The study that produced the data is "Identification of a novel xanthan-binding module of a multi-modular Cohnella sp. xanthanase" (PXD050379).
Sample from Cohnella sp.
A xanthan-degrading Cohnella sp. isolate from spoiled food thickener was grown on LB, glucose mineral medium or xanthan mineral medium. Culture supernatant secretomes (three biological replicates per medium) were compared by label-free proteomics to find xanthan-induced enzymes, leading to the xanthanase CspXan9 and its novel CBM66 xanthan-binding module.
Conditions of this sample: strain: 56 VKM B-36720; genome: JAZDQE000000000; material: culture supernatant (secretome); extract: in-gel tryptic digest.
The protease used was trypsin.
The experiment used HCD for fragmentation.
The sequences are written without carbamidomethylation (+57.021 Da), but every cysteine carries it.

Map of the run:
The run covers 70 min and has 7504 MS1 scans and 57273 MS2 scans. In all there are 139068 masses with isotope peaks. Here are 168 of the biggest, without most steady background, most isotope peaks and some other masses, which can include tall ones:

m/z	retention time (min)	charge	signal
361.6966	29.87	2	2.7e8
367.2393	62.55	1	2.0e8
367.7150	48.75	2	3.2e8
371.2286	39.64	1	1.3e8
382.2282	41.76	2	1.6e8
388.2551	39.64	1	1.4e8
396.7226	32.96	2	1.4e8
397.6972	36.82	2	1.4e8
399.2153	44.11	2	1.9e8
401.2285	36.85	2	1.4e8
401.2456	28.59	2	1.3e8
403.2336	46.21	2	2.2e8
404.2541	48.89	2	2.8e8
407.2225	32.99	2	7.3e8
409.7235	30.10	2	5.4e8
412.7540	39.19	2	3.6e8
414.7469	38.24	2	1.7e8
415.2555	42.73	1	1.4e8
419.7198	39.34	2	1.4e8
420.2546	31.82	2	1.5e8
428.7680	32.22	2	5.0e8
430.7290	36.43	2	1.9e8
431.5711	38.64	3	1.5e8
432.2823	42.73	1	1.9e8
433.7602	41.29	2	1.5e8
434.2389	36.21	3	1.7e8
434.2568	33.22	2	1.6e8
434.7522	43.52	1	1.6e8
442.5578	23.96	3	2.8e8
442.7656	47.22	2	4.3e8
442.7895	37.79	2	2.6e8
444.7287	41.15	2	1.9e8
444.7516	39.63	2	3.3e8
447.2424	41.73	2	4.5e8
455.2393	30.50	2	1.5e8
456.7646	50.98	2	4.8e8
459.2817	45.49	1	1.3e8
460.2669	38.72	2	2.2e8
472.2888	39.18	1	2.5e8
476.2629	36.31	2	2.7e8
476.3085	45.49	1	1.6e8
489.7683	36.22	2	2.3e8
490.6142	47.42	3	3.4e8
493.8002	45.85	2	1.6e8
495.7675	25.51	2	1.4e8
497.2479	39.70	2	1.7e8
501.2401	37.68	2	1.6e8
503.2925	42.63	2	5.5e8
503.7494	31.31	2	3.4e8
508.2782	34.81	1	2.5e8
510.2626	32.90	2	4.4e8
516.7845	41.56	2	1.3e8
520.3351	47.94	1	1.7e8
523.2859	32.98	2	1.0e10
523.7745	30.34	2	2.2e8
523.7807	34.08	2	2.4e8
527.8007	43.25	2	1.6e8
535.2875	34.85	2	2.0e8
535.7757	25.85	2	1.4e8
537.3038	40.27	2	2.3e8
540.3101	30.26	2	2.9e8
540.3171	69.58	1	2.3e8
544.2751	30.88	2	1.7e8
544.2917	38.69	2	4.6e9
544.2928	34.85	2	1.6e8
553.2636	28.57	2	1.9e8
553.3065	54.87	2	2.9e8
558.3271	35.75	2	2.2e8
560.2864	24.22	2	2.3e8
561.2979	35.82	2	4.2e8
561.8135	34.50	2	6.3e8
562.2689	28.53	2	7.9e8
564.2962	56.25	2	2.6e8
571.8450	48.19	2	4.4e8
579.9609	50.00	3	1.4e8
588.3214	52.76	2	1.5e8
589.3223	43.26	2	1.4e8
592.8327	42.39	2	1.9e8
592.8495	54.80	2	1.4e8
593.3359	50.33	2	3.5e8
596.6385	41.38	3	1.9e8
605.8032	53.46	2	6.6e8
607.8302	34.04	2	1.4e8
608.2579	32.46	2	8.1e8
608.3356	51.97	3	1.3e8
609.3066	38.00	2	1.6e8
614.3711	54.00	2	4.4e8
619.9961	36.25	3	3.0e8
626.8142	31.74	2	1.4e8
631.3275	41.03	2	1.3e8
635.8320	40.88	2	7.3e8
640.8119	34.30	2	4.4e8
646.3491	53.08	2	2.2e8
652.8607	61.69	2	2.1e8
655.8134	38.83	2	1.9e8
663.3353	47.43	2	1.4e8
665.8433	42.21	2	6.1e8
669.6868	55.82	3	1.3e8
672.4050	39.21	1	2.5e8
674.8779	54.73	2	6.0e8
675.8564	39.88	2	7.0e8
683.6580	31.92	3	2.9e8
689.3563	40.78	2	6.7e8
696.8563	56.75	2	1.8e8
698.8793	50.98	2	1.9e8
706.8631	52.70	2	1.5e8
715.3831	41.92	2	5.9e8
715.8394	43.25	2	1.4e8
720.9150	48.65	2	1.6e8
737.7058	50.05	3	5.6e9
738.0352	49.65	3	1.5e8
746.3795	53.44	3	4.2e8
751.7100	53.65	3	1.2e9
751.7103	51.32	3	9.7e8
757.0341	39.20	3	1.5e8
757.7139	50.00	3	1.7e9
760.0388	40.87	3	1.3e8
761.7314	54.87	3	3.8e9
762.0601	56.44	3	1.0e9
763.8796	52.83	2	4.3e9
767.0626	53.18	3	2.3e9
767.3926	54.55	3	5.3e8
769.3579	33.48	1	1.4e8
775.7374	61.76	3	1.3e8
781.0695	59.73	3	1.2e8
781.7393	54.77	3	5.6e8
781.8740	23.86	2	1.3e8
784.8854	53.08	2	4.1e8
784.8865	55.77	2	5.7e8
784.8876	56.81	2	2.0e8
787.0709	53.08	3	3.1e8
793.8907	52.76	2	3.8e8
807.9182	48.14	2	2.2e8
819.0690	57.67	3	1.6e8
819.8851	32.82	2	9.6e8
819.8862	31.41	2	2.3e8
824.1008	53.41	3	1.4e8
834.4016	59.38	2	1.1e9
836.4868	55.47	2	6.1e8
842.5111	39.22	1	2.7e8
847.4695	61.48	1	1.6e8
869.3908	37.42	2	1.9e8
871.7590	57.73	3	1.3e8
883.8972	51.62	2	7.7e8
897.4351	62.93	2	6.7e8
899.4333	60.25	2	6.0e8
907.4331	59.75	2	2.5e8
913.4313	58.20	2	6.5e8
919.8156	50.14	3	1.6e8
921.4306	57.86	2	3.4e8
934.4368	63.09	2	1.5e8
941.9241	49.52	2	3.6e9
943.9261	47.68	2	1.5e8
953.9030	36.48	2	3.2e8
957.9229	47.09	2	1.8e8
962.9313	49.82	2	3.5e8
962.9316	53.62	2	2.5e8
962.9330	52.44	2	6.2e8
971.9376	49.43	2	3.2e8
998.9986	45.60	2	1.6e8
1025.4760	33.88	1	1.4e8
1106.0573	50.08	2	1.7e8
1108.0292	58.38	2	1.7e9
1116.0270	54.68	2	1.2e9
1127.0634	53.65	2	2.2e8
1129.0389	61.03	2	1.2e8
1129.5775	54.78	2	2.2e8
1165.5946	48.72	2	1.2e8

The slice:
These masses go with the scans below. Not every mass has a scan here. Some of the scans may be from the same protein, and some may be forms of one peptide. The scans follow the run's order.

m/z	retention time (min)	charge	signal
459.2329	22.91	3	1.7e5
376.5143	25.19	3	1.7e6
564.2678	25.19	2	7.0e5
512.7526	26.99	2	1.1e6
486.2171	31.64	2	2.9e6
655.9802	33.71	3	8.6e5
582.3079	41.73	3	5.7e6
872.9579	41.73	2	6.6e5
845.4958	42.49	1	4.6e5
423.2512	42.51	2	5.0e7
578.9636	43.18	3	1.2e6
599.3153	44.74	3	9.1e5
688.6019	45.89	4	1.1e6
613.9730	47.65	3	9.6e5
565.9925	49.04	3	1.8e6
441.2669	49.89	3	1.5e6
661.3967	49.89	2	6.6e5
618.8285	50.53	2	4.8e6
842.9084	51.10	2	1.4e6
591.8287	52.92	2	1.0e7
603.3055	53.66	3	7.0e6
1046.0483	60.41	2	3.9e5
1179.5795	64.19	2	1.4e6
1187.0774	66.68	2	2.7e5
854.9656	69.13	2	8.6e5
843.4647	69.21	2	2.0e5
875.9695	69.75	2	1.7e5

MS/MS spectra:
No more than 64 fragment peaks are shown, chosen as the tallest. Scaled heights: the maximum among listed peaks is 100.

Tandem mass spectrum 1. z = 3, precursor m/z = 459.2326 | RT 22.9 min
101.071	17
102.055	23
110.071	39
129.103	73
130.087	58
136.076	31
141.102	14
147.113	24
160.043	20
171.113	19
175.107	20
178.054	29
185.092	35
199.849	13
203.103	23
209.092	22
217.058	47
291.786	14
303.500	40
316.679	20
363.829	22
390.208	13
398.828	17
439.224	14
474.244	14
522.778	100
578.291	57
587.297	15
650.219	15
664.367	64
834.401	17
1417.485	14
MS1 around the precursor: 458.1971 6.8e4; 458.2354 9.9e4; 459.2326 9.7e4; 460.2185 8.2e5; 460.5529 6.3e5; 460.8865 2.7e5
Plausible peptides:
1) TTEPLSDNKNTR (almost certain)
Peaks accounted for: [(390.208, "y3 +NTR"), (316.679, "y5(2+) +NK"), (834.401, "y7 +SD"), (474.244, "y8(2+) +L"), (522.778, "y9(2+) +P"), (587.297, "y10(2+) +E"), (203.103, "b2 +TT"), (578.291, "y10-H2O(2+)"), (185.092, "b2-H2O"), (175.107, "a2"), (102.055, "imm(E)")]

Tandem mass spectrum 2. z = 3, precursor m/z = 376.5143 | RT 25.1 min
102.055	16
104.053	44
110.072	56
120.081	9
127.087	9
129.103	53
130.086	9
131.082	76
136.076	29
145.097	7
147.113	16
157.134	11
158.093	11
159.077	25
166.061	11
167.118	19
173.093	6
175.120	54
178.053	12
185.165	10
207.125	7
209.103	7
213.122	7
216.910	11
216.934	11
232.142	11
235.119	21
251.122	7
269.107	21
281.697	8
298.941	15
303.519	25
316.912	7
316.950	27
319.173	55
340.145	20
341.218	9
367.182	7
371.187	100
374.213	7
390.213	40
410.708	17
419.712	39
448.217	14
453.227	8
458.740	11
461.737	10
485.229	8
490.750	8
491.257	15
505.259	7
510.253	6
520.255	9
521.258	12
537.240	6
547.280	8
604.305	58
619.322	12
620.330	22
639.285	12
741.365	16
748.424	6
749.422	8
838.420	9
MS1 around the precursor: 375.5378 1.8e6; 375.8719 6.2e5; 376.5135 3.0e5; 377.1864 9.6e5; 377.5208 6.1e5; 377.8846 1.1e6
Plausible peptides:
1) SAMPHGVASDR (almost certain)
Peaks accounted for: [(175.120, "y1 +R"), (448.217, "y4 +ASD"), (547.280, "y5 +V"), (604.305, "y6 +G"), (741.365, "y7 +H"), (371.187, "y7(2+)"), (838.420, "y8 +P"), (419.712, "y8(2+)"), (485.229, "y9(2+) +M"), (159.077, "b2 +SA"), (158.093, "y1-NH3"), (410.708, "y8-H2O(2+)"), (131.082, "a2"), (207.125, "int(PH-CO)"), (235.119, "int(PH)"), (104.053, "imm(M)"), (110.072, "imm(H)")]

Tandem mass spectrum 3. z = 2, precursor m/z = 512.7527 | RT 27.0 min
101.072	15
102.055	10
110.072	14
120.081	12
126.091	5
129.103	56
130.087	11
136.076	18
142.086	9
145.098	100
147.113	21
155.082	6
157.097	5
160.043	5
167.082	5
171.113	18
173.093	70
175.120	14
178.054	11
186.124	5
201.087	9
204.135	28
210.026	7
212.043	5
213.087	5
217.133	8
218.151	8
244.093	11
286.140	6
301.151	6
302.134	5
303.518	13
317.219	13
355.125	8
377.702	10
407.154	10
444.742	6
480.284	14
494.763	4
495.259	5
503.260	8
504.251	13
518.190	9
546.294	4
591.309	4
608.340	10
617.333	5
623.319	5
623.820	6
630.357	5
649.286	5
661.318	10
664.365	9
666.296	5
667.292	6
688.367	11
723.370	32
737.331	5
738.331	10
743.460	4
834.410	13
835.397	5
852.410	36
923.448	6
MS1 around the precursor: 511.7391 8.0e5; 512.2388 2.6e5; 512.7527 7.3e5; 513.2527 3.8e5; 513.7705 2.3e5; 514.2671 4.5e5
Plausible peptides:
1) TAEDQYIGK (almost certain)
Peaks accounted for: [(147.113, "y1 +K"), (204.135, "y2 +G"), (317.219, "y3 +I"), (480.284, "y4 +Y"), (608.340, "y5 +Q"), (723.370, "y6 +D"), (852.410, "y7 +E"), (923.448, "y8 +A"), (173.093, "b2 +TA"), (302.134, "b3 +E"), (129.103, "y1-H2O"), (130.087, "y1-NH3"), (186.124, "y2-H2O"), (591.309, "y5-NH3"), (155.082, "b2-H2O"), (145.098, "a2"), (171.113, "int(IG)"), (201.087, "int(AE)"), (244.093, "int(DQ)"), (407.154, "int(DQY)"), (101.072, "imm(Q)"), (102.055, "imm(E)"), (136.076, "imm(Y)")]

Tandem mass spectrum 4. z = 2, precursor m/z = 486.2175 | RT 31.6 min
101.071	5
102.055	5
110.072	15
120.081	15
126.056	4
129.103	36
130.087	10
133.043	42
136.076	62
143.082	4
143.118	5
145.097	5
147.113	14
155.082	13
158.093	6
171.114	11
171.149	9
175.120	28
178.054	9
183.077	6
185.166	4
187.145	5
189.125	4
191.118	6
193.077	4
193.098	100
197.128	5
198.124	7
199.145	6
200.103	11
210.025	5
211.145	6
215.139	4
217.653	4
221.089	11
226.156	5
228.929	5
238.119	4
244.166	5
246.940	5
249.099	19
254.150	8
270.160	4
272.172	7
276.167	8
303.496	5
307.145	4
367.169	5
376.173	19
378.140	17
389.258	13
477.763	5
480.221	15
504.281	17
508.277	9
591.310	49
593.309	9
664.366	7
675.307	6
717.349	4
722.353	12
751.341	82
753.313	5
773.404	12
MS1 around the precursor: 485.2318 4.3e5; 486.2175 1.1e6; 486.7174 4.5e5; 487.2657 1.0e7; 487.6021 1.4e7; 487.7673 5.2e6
Plausible peptides:
1) GYCSDLTR (highly likely)
Peaks accounted for: [(175.120, "y1 +R"), (276.167, "y2 +T"), (389.258, "y3 +L"), (504.281, "y4 +D"), (591.310, "y5 +S"), (751.341, "y6 +C"), (376.173, "y6(2+)"), (221.089, "b2 +GY"), (158.093, "y1-NH3"), (367.169, "y6-H2O(2+)"), (193.098, "a2"), (187.145, "int(LT-CO)"), (197.128, "int(LT-H2O)"), (215.139, "int(LT)"), (133.043, "imm(C(cam))"), (136.076, "imm(Y)")]

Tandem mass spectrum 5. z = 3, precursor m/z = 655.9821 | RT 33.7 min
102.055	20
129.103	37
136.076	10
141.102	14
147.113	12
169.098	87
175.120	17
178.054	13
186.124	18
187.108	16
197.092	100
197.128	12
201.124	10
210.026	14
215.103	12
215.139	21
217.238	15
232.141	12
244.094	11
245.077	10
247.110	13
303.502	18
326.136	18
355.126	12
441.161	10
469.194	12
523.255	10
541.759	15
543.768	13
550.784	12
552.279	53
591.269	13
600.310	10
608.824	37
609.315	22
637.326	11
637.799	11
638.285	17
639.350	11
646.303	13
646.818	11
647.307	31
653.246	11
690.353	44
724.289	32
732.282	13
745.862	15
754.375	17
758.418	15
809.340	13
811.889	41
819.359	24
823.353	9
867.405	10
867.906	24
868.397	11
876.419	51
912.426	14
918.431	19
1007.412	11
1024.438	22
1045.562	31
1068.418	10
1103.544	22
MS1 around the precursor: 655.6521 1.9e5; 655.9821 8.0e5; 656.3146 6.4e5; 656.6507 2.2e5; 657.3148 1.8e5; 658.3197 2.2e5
Plausible peptides:
1) [Acetyl]-TAEDQYIGKVNNTEEGR (more likely than not)
Peaks accounted for: [(175.120, "y1 +R"), (232.141, "y2 +G"), (591.269, "y5 +TEE"), (819.359, "y7 +NN"), (918.431, "y8 +V"), (1103.544, "y10 +GK"), (552.279, "y10(2+)"), (608.824, "y11(2+) +I"), (690.353, "y12(2+) +Y"), (754.375, "y13(2+) +Q"), (811.889, "y14(2+) +D"), (876.419, "y15(2+) +E"), (215.103, "b2 +[Acetyl]-TA"), (867.906, "b15(2+)"), (543.768, "y10-NH3(2+)"), (600.310, "y11-NH3(2+)"), (745.862, "y13-NH3(2+)"), (867.405, "y15-H2O(2+)"), (197.092, "b2-H2O"), (326.136, "b3-H2O"), (441.161, "b4-H2O"), (732.282, "b6-H2O"), (187.108, "a2"), (186.124, "int(GK)"), (244.094, "int(DQ)"), (245.077, "int(ED)"), (102.055, "imm(E)"), (136.076, "imm(Y)")]

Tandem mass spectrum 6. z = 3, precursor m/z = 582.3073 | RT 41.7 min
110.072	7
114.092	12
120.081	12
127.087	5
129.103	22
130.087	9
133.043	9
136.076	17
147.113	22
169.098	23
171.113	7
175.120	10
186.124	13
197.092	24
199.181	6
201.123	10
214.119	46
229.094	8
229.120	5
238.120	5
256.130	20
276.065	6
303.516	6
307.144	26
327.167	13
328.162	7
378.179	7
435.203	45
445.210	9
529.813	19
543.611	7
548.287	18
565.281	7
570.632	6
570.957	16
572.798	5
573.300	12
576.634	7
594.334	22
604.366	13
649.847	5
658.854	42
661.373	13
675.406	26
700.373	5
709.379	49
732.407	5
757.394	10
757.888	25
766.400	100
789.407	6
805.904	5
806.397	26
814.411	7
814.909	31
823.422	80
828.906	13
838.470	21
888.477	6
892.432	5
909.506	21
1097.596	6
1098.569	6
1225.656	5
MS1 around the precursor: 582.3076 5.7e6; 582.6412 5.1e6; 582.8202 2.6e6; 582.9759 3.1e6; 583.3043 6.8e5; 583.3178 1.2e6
Plausible peptides:
1) VNNTEEGRLALIGACK (almost certain)
Peaks accounted for: [(147.113, "y1 +K"), (307.144, "y2 +C"), (378.179, "y3 +A"), (435.203, "y4 +G"), (548.287, "y5 +I"), (661.373, "y6 +L"), (732.407, "y7 +A"), (529.813, "y10(2+) +GRL"), (594.334, "y11(2+) +E"), (658.854, "y12(2+) +E"), (709.379, "y13(2+) +T"), (766.400, "y14(2+) +N"), (823.422, "y15(2+) +N"), (214.119, "b2 +VN"), (328.162, "b3 +N"), (129.103, "y1-H2O"), (130.087, "y1-NH3"), (649.847, "y12-H2O(2+)"), (700.373, "y13-H2O(2+)"), (757.394, "y14-H2O(2+)"), (757.888, "y14-NH3(2+)"), (814.411, "y15-H2O(2+)"), (814.909, "y15-NH3(2+)"), (197.092, "b2-NH3"), (186.124, "a2"), (576.634, "prec-NH3(3+)"), (171.113, "int(IG)"), (229.094, "int(NN)"), (133.043, "imm(C(cam))")]

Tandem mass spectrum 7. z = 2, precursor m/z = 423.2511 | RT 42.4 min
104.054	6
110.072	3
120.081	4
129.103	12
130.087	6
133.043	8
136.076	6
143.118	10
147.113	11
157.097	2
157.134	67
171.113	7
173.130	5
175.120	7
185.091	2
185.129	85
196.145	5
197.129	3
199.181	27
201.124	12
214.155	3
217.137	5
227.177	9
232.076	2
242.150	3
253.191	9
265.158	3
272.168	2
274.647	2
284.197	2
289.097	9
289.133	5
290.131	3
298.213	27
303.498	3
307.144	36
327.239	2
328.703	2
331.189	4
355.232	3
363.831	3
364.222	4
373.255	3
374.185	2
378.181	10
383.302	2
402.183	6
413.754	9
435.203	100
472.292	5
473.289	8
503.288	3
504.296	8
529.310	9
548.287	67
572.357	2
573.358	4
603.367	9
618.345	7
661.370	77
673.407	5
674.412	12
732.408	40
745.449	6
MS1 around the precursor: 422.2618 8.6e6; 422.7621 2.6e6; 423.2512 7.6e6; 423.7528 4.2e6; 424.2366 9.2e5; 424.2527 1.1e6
Relative to scan 6, this peptide measures about 899.41 Da lighter. Recurring here: that scan's y1, y2, y3, y4, y5, y6 and y7.
Plausible peptides:
1) LALIGACK (almost certain)
Peaks accounted for: [(147.113, "y1 +K"), (307.144, "y2 +C"), (378.181, "y3 +A"), (435.203, "y4 +G"), (548.287, "y5 +I"), (274.647, "y5(2+)"), (661.370, "y6 +L"), (331.189, "y6(2+)"), (732.408, "y7 +A"), (185.129, "b2 +LA"), (298.213, "b3 +L"), (129.103, "y1-H2O"), (130.087, "y1-NH3"), (289.133, "y2-H2O"), (157.134, "a2"), (143.118, "int(IG-CO)"), (171.113, "int(IG)"), (199.181, "int(LI-CO)"), (227.177, "int(LI)"), (232.076, "int(AC)"), (242.150, "int(IGA)"), (284.197, "int(LIG)"), (289.097, "int(GAC)"), (355.232, "int(ALIG)"), (402.183, "int(IGAC)"), (133.043, "imm(C(cam))")]

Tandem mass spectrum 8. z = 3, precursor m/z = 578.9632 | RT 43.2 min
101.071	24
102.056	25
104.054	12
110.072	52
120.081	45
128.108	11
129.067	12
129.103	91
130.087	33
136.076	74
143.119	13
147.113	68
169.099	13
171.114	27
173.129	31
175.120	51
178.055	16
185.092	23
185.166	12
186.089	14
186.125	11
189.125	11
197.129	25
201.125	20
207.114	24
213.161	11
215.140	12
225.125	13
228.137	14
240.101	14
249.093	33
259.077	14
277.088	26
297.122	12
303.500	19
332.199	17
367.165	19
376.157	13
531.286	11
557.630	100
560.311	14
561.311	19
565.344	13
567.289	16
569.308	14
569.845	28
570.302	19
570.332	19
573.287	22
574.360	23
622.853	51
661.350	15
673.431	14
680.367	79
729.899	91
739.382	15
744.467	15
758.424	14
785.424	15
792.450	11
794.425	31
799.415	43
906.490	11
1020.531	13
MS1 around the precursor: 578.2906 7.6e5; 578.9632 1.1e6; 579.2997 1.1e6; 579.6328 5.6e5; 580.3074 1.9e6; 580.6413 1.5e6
Plausible peptides:
1) M[Oxidation]EVDDRTQAVINSIK (almost certain)
Peaks accounted for: [(147.113, "y1 +K"), (574.360, "y5"), (673.431, "y6 +V"), (744.467, "y7 +A"), (565.344, "y10(2+) +RTQ"), (622.853, "y11(2+) +D"), (680.367, "y12(2+) +D"), (729.899, "y13(2+) +V"), (794.425, "y14(2+) +E"), (277.088, "b2 +M[Oxidation]E"), (376.157, "b3 +V"), (129.103, "y1-H2O"), (130.087, "y1-NH3"), (785.424, "y14-H2O(2+)"), (259.077, "b2-H2O"), (249.093, "a2"), (557.630, "prec-CH4SO(3+)"), (573.287, "prec-NH3(3+)"), (101.071, "imm(Q)"), (102.056, "imm(E)"), (104.054, "imm(M)")]

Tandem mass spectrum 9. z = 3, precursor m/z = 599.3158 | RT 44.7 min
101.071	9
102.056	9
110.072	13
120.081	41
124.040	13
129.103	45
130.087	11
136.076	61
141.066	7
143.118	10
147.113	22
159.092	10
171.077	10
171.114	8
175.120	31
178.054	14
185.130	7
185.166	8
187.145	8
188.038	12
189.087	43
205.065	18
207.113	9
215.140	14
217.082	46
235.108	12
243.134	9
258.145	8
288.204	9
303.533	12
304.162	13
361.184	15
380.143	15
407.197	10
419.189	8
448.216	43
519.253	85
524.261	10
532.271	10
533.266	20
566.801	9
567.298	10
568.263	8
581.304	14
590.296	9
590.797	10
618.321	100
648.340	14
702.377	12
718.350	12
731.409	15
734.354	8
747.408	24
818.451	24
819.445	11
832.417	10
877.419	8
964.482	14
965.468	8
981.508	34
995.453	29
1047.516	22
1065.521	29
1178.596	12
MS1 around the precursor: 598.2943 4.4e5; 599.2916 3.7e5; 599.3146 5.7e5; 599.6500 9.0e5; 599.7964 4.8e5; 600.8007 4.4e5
Plausible peptides:
1) KLGASGTSFDTIVASGER (almost certain)
Peaks accounted for: [(175.120, "y1 +R"), (304.162, "y2 +E"), (361.184, "y3 +G"), (448.216, "y4 +S"), (519.253, "y5 +A"), (618.321, "y6 +V"), (731.409, "y7 +I"), (702.377, "b8"), (964.482, "b10 +FD"), (1065.521, "b11 +T"), (533.266, "b11(2+)"), (1178.596, "b12 +I"), (832.417, "b9-NH3"), (1047.516, "b11-H2O"), (524.261, "b11-H2O(2+)"), (143.118, "int(LG-CO)"), (171.077, "int(TS-H2O)"), (171.114, "int(LG)"), (187.145, "int(TI-CO)"), (189.087, "int(TS)"), (207.113, "int(SF-CO)"), (215.140, "int(TI)"), (217.082, "int(DT)"), (235.108, "int(SF)"), (258.145, "int(VAS)"), (102.056, "imm(E)"), (120.081, "imm(F)")]
Likely also present: GM[Oxidation]YNWIDER [z=2] - b2 205.065, y3 419.189, y4 532.271, y5 718.350, y7 995.453

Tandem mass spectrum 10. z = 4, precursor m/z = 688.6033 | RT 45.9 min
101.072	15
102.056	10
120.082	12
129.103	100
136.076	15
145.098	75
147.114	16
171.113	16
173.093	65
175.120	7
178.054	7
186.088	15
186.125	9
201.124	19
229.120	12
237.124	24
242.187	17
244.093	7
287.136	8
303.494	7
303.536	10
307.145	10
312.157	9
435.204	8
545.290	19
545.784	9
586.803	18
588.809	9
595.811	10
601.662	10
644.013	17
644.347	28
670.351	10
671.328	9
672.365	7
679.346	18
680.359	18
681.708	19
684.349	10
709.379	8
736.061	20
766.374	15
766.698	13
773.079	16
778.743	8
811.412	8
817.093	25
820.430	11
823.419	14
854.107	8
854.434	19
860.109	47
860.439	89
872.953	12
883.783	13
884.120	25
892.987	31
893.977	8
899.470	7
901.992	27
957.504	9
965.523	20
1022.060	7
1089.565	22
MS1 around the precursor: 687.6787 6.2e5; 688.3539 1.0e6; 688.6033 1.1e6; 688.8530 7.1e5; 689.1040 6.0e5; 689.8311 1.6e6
Plausible peptides:
1) TAEDQYIGKVNNTEEGRLALIGACK via the M+1 peak (almost certain)
Peaks accounted for: [(147.114, "y1 +K"), (307.145, "y2 +C"), (435.204, "y4 +GA"), (709.379, "y13(2+)"), (823.419, "y15(2+) +NN"), (872.953, "y16(2+) +V"), (965.523, "y18(2+) +GK"), (644.013, "y18(3+)"), (1022.060, "y19(2+) +I"), (681.708, "y19(3+)"), (736.061, "y20(3+) +Y"), (778.743, "y21(3+) +Q"), (817.093, "y22(3+) +D"), (860.109, "y23(3+) +E"), (883.783, "y24(3+) +A"), (173.093, "b2 +TA"), (129.103, "y1-H2O"), (644.347, "y6-NH3"), (145.098, "a2"), (101.072, "imm(Q)"), (102.056, "imm(E)"), (136.076, "imm(Y)"), (860.439, "y23(3+) iso1"), (884.120, "y24(3+) iso1")]

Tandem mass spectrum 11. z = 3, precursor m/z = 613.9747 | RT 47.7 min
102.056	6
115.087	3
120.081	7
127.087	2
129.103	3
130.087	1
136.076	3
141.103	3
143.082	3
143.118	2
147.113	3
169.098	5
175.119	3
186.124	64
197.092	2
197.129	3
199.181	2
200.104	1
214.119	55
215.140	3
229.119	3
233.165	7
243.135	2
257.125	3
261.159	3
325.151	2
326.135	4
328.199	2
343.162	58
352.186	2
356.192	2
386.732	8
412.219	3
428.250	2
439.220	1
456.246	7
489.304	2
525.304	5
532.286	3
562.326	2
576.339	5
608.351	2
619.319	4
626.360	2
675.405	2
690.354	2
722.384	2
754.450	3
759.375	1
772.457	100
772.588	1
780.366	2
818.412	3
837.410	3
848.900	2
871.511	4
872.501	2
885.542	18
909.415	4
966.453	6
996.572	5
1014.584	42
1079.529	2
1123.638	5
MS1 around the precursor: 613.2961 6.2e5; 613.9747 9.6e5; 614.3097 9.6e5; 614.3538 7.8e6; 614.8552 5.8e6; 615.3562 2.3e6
Plausible peptides:
1) RMTYLDEIGAASGAAASR (highly likely)
Peaks accounted for: [(175.119, "y1 +R"), (532.286, "y6"), (619.319, "y7 +S"), (690.354, "y8 +A"), (818.412, "y10 +GA"), (780.366, "b6"), (909.415, "b7 +E"), (1079.529, "b9 +IG"), (102.056, "imm(E)"), (136.076, "imm(Y)")]

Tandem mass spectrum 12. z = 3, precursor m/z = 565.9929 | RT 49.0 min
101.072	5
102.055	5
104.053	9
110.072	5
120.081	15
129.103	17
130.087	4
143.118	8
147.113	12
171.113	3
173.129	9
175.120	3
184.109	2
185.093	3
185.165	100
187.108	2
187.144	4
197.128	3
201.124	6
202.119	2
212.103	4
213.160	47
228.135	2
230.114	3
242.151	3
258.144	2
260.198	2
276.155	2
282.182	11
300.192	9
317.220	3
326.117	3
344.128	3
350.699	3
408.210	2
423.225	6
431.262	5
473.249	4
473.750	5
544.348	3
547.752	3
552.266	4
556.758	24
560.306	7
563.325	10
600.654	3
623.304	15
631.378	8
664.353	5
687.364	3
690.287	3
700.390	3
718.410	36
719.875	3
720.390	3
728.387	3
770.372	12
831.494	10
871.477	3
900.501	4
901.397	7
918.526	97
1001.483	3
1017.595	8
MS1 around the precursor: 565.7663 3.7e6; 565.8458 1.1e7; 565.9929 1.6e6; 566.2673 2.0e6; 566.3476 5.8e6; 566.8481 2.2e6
Plausible peptides:
1) KIQVLLADDHQLFR (highly likely)
Peaks accounted for: [(175.120, "y1 +R"), (563.325, "y4 +QLF"), (700.390, "y5 +H"), (350.699, "y5(2+)"), (408.210, "y6(2+) +D"), (1001.483, "y8 +AD"), (101.072, "imm(Q)"), (110.072, "imm(H)"), (120.081, "imm(F)")]
Likely also present: QTMFAEFEK [z=2] - y1 147.113, b2 230.114, y2 276.155, y3 423.225, y4 552.266, y5 623.304, y6 770.372

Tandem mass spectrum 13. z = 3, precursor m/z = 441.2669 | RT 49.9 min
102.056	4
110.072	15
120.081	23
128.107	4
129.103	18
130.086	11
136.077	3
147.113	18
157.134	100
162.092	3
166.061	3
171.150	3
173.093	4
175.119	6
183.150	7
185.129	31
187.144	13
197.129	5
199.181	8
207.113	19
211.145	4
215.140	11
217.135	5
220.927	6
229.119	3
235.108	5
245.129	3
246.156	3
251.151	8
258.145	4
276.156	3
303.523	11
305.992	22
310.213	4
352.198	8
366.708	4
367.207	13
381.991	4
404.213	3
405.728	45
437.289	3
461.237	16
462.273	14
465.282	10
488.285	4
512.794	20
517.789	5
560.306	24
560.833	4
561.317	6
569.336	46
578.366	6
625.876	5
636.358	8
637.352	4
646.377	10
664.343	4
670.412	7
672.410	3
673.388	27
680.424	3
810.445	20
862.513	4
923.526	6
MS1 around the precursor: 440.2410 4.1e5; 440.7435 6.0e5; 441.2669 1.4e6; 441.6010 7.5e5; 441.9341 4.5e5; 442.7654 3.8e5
Plausible peptides:
1) ALLTIHLVGGAEK (almost certain)
Peaks accounted for: [(147.113, "y1 +K"), (276.156, "y2 +E"), (404.213, "y4 +GA"), (461.237, "y5 +G"), (560.306, "y6 +V"), (673.388, "y7 +L"), (810.445, "y8 +H"), (405.728, "y8(2+)"), (923.526, "y9 +I"), (462.273, "y9(2+)"), (512.794, "y10(2+) +T"), (569.336, "y11(2+) +L"), (625.876, "y12(2+) +L"), (185.129, "b2 +AL"), (129.103, "y1-H2O"), (130.086, "y1-NH3"), (258.145, "y2-H2O"), (157.134, "a2"), (187.144, "int(LT-CO)"), (197.129, "int(LT-H2O)"), (215.140, "int(LT)"), (251.151, "int(IH)"), (352.198, "int(TIH)"), (465.282, "int(LTIH)"), (102.056, "imm(E)"), (110.072, "imm(H)")]

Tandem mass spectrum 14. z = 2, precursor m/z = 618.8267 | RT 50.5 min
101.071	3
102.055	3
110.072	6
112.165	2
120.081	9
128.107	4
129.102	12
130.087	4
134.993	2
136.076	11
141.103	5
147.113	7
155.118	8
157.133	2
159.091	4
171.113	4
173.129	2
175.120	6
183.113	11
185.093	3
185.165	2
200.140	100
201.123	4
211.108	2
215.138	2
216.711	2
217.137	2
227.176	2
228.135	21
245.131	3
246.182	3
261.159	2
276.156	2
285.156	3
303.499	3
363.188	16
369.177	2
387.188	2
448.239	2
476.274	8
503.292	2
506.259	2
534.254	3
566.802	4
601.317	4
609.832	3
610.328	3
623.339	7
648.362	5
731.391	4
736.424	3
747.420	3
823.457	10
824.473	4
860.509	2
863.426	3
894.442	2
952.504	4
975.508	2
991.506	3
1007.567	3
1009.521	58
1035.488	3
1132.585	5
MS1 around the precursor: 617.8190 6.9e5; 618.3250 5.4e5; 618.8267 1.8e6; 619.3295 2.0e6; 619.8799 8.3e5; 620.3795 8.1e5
Plausible peptides:
1) NIGESLFISEK (almost certain)
Peaks accounted for: [(147.113, "y1 +K"), (276.156, "y2 +E"), (363.188, "y3 +S"), (476.274, "y4 +I"), (623.339, "y5 +F"), (736.424, "y6 +L"), (823.457, "y7 +S"), (952.504, "y8 +E"), (1009.521, "y9 +G"), (228.135, "b2 +NI"), (285.156, "b3 +G"), (129.102, "y1-H2O"), (130.087, "y1-NH3"), (991.506, "y9-H2O"), (211.108, "b2-NH3"), (200.140, "a2"), (171.113, "int(IG)"), (173.129, "int(SL-CO)"), (183.113, "int(SL-H2O)"), (201.123, "int(SL)"), (261.159, "int(LF)"), (387.188, "int(IGES)"), (102.055, "imm(E)"), (120.081, "imm(F)")]

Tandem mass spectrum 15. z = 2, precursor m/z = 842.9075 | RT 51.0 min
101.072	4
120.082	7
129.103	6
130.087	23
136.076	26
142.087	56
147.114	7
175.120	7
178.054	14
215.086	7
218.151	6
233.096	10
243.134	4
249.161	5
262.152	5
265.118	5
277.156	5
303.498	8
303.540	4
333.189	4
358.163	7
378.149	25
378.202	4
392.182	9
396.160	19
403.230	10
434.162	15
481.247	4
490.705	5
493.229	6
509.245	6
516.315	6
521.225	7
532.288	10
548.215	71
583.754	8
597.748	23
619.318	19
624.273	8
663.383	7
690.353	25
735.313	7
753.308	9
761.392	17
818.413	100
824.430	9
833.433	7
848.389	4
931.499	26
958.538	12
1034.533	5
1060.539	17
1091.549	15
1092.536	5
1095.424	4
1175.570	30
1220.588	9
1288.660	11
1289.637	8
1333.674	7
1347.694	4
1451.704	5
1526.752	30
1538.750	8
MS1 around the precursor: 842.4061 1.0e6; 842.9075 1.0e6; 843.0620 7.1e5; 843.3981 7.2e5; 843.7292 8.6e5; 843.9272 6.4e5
Plausible peptides:
1) MTYLDEIGAASGAAASR via the M+1 peak (almost certain)
Peaks accounted for: [(175.120, "y1 +R"), (262.152, "y2 +S"), (333.189, "y3 +A"), (532.288, "y6 +GAA"), (619.318, "y7 +S"), (690.353, "y8 +A"), (761.392, "y9 +A"), (818.413, "y10 +G"), (931.499, "y11 +I"), (1060.539, "y12 +E"), (1175.570, "y13 +D"), (1288.660, "y14 +L"), (1451.704, "y15 +Y"), (233.096, "b2 +MT"), (396.160, "b3 +Y"), (509.245, "b4 +L"), (624.273, "b5 +D"), (753.308, "b6 +E"), (215.086, "b2-H2O"), (378.149, "b3-H2O"), (848.389, "b7-H2O"), (481.247, "a4"), (243.134, "int(EI)"), (249.161, "int(YL-CO)"), (265.118, "int(TY)"), (277.156, "int(YL)"), (358.163, "int(LDE)"), (378.202, "int(TYL)"), (392.182, "int(YLD)"), (493.229, "int(TYLD)"), (521.225, "int(YLDE)"), (136.076, "imm(Y)")]

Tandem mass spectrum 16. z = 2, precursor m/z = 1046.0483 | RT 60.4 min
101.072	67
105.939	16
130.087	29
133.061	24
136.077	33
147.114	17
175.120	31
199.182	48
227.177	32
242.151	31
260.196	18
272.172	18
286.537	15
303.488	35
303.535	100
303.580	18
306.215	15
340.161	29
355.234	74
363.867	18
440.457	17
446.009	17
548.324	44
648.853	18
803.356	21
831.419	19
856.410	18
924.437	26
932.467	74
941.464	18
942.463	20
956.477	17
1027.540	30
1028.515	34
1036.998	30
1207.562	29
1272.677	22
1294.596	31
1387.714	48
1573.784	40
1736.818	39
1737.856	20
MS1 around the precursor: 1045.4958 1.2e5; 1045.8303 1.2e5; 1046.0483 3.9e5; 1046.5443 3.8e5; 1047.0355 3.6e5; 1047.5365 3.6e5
Plausible peptides:
1) IIQYWDNLLTDDNQVLK (almost certain)
Peaks accounted for: [(147.114, "y1 +K"), (260.196, "y2 +L"), (831.419, "y7"), (932.467, "y8 +T"), (1272.677, "y11 +NLL"), (1387.714, "y12 +D"), (1573.784, "y13 +W"), (227.177, "b2 +II"), (355.234, "b3 +Q"), (130.087, "y1-NH3"), (1027.540, "y9-H2O"), (924.437, "y15-NH3(2+)"), (1028.515, "b8-H2O"), (199.182, "a2"), (242.151, "int(IQ)"), (101.072, "imm(Q)"), (136.077, "imm(Y)")]

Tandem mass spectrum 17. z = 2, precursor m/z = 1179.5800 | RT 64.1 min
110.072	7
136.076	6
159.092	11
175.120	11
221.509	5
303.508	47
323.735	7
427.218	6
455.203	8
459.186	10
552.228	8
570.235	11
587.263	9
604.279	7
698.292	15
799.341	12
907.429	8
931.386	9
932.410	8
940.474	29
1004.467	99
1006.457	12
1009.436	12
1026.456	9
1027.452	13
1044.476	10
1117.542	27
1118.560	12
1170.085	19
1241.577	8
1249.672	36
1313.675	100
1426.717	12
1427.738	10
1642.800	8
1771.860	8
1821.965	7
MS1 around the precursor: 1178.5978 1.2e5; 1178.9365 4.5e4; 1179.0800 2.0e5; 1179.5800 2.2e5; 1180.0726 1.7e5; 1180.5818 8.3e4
Plausible peptides:
1) AGGTWNQTDLPVLPGFYM[Oxidation]AFR via the M+1 peak (more likely than not)
2) AGGTWNQTDLPVLP[Oxidation]GFYMAFR via the M+1 peak (less likely)
Same sequence; the site is what is uncertain.
Peaks accounted for under the best match: [(175.120, "y1 +R"), (907.429, "y7"), (1004.467, "y8 +P"), (1117.542, "y9 +L"), (1313.675, "y11 +PV"), (1642.800, "y14 +TDL"), (587.263, "b6"), (931.386, "b9 +QTD"), (1044.476, "b10 +L"), (940.474, "y8-CH4SO"), (1249.672, "y11-CH4SO"), (455.203, "b5-H2O"), (570.235, "b6-NH3"), (698.292, "b7-NH3"), (799.341, "b8-NH3"), (1026.456, "b10-H2O"), (1027.452, "b10-NH3"), (1170.085, "prec-H2O(2+)"), (427.218, "int(TDLP)"), (459.186, "int(NQTD)"), (136.076, "imm(Y)"), (159.092, "imm(W)")]

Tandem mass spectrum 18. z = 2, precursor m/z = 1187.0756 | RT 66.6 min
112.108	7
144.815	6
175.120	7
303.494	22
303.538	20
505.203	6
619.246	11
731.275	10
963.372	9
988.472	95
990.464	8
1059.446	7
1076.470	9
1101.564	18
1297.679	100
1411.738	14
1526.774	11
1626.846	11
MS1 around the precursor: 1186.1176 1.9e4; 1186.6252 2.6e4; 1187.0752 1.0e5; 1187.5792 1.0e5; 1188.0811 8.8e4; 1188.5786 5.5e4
Plausible peptides:
1) AGGTW[Dioxidation]NQTDLPVLPGFYMAFR (less likely)
Peaks accounted for: [(175.120, "y1 +R"), (988.472, "y8"), (1101.564, "y9 +L"), (1297.679, "y11 +PV"), (1626.846, "y14 +TDL"), (505.203, "b5"), (619.246, "b6 +N"), (963.372, "b9 +QTD"), (1076.470, "b10 +L"), (1059.446, "b10-NH3")]

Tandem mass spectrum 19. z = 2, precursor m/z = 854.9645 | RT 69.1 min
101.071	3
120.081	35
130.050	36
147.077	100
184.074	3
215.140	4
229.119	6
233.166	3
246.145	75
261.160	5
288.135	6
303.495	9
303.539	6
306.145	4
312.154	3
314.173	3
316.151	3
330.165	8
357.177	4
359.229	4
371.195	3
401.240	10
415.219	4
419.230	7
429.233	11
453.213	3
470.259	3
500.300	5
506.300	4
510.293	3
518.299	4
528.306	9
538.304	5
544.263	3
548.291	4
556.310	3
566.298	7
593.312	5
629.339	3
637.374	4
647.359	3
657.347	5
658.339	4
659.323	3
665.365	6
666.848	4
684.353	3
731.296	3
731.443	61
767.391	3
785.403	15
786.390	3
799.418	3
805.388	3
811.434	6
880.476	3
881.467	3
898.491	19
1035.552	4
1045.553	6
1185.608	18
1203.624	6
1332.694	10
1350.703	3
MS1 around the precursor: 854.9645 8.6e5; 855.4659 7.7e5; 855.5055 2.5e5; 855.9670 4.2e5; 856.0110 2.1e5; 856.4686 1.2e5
Plausible peptides:
1) LTDVVEQIFGTFIVQ (almost certain)
Peaks accounted for: [(147.077, "y1 +Q"), (246.145, "y2 +V"), (359.229, "y3 +I"), (506.300, "y4 +F"), (811.434, "y7 +FGT"), (215.140, "b2 +LT"), (330.165, "b3 +D"), (429.233, "b4 +V"), (528.306, "b5 +V"), (657.347, "b6 +E"), (785.403, "b7 +Q"), (898.491, "b8 +I"), (1045.553, "b9 +F"), (1203.624, "b11 +GT"), (1350.703, "b12 +F"), (130.050, "y1-NH3"), (229.119, "y2-NH3"), (1035.552, "y9-NH3"), (312.154, "b3-H2O"), (510.293, "b5-H2O"), (767.391, "b7-H2O"), (880.476, "b8-H2O"), (881.467, "b8-NH3"), (1185.608, "b11-H2O"), (1332.694, "b12-H2O"), (401.240, "a4"), (233.166, "int(IF-CO)"), (261.160, "int(IF)"), (288.135, "int(FGT-H2O)"), (306.145, "int(FGT)"), (314.173, "int(DVV)"), (316.151, "int(TDV)"), (357.177, "int(VEQ)"), (371.195, "int(EQI)"), (415.219, "int(TDVV)"), (419.230, "int(IFGT)"), (453.213, "int(FGTF)"), (470.259, "int(VEQI)"), (101.071, "imm(Q)"), (120.081, "imm(F)")]

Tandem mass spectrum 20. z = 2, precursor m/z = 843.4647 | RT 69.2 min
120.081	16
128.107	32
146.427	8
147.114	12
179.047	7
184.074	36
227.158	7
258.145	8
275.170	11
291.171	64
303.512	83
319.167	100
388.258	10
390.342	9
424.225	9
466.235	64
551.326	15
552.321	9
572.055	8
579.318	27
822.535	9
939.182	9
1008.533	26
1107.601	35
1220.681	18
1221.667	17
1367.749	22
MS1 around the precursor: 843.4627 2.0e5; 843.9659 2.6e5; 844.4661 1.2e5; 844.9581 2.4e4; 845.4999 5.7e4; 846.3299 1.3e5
Plausible peptides:
1) [Acetyl]-LYFLVNTLEYLQK (highly likely)
Peaks accounted for: [(147.114, "y1 +K"), (275.170, "y2 +Q"), (388.258, "y3 +L"), (551.326, "y4 +Y"), (1008.533, "y8"), (1107.601, "y9 +V"), (1220.681, "y10 +L"), (1367.749, "y11 +F"), (319.167, "b2 +[Acetyl]-LY"), (466.235, "b3 +F"), (579.318, "b4 +L"), (258.145, "y2-NH3"), (128.107, "a1"), (291.171, "a2"), (424.225, "int(YFL)"), (120.081, "imm(F)")]

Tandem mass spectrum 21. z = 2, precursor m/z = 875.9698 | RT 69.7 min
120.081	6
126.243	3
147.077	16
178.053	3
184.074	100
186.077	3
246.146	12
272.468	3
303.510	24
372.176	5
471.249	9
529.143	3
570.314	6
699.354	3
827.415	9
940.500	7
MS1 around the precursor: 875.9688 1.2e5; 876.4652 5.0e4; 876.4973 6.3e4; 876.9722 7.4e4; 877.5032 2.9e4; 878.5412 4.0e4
Compared with scan 19, the neutral mass is about 42.01 Da heavier. Recurring here: scan 19's y1 and y2. Shifted by that mass: scan 19's b3 to 372.176, b4 to 471.249, b5 to 570.314, b6 to 699.354, b7 to 827.415.
Plausible peptides:
1) [Acetyl]-LTDVVEQIFGTFIVQ (highly likely)
Peaks accounted for: [(147.077, "y1 +Q"), (246.146, "y2 +V"), (372.176, "b3 +[Acetyl]-LTD"), (471.249, "b4 +V"), (570.314, "b5 +V"), (699.354, "b6 +E"), (827.415, "b7 +Q"), (940.500, "b8 +I"), (120.081, "imm(F)")]

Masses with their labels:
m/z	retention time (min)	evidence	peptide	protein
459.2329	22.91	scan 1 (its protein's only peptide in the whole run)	TTEPLSDNKNTR	Glycosyltransferase (A0ABT6TCA1) (rests on one peptide)
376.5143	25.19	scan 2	SAMPHGVASDR	Xaa-Pro peptidase family protein (A0ABT6TF18)
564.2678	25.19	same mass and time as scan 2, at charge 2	SAMPHGVASDR	Xaa-Pro peptidase family protein (A0ABT6TF18)
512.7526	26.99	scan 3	TAEDQYIGK	Phage tail sheath family protein (A0ABT6TP64)
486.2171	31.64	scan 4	GYCSDLTR	Xaa-Pro peptidase family protein (A0ABT6TF18)
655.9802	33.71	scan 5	[Acetyl]-TAEDQYIGKVNNTEEGR (uncertain)	Phage tail sheath family protein (A0ABT6TP64), if the peptide is right
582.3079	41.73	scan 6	VNNTEEGRLALIGACK	Phage tail sheath family protein (A0ABT6TP64)
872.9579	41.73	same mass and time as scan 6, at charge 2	VNNTEEGRLALIGACK	Phage tail sheath family protein (A0ABT6TP64)
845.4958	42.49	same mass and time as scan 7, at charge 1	LALIGACK	Phage tail sheath family protein (A0ABT6TP64)
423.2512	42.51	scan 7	LALIGACK	Phage tail sheath family protein (A0ABT6TP64)
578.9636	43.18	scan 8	M[Oxidation]EVDDRTQAVINSIK	Response regulator transcription factor (A0ABT6TUW5)
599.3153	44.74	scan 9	KLGASGTSFDTIVASGER	Xaa-Pro peptidase family protein (A0ABT6TF18)
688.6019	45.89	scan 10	TAEDQYIGKVNNTEEGRLALIGACK via the M+1 peak	Phage tail sheath family protein (A0ABT6TP64)
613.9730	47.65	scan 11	RMTYLDEIGAASGAAASR	Response regulator transcription factor (A0ABT6TUW5)
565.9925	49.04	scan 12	KIQVLLADDHQLFR	Response regulator transcription factor (A0ABT6TUW5)
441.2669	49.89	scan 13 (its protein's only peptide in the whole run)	ALLTIHLVGGAEK	Fibronectin type III domain-containing protein (A0ABT6TLD7) (rests on one peptide)
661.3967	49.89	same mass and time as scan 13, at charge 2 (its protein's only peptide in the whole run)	ALLTIHLVGGAEK	Fibronectin type III domain-containing protein (A0ABT6TLD7) (rests on one peptide)
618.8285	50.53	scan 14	NIGESLFISEK	Response regulator transcription factor (A0ABT6TUW5)
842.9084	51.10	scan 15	MTYLDEIGAASGAAASR via the M+1 peak	Response regulator transcription factor (A0ABT6TUW5)
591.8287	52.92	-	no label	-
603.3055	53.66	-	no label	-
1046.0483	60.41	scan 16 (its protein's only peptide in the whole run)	IIQYWDNLLTDDNQVLK	ABC transporter substrate-binding protein (A0ABT6TLQ8) (rests on one peptide)
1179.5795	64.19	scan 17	AGGTWNQTDLPVLPGFYM[Oxidation]AFR via the M+1 peak (site uncertain)	Phage tail sheath family protein (A0ABT6TP64)
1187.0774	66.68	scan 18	AGGTW[Dioxidation]NQTDLPVLPGFYMAFR (only a guess)	Phage tail sheath family protein (A0ABT6TP64), if the peptide is right
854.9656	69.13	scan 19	LTDVVEQIFGTFIVQ	Phage tail sheath family protein (A0ABT6TP64)
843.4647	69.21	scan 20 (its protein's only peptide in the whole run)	[Acetyl]-LYFLVNTLEYLQK	DegV family protein (A0ABT6TJH9) (rests on one peptide)
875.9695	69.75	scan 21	[Acetyl]-LTDVVEQIFGTFIVQ	Phage tail sheath family protein (A0ABT6TP64)

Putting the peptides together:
- Scans 2, 4 and 9: 3 peptides of Xaa-Pro peptidase family protein (KB449_10245, A0ABT6TF18, Cohnella hashimotonis). These scans cover residues 177-205 and 223-230 of its 359 residues.
- Scans 3, 6, 7, 10, 17, 19 and 21: 6 peptides of Phage tail sheath family protein (KB449_26455, A0ABT6TP64, Cohnella hashimotonis). These scans cover residues 2-22, 404-428 and 468-482 of its 482 residues. Scans 5 and 18 may belong here too.
- Scans 8, 11, 12, 14 and 15: 5 peptides of Response regulator transcription factor (KB449_35755, A0ABT6TUW5, Cohnella hashimotonis). These scans cover residues 13-26, 151-168, 201-211 and 224-238 of its 244 residues.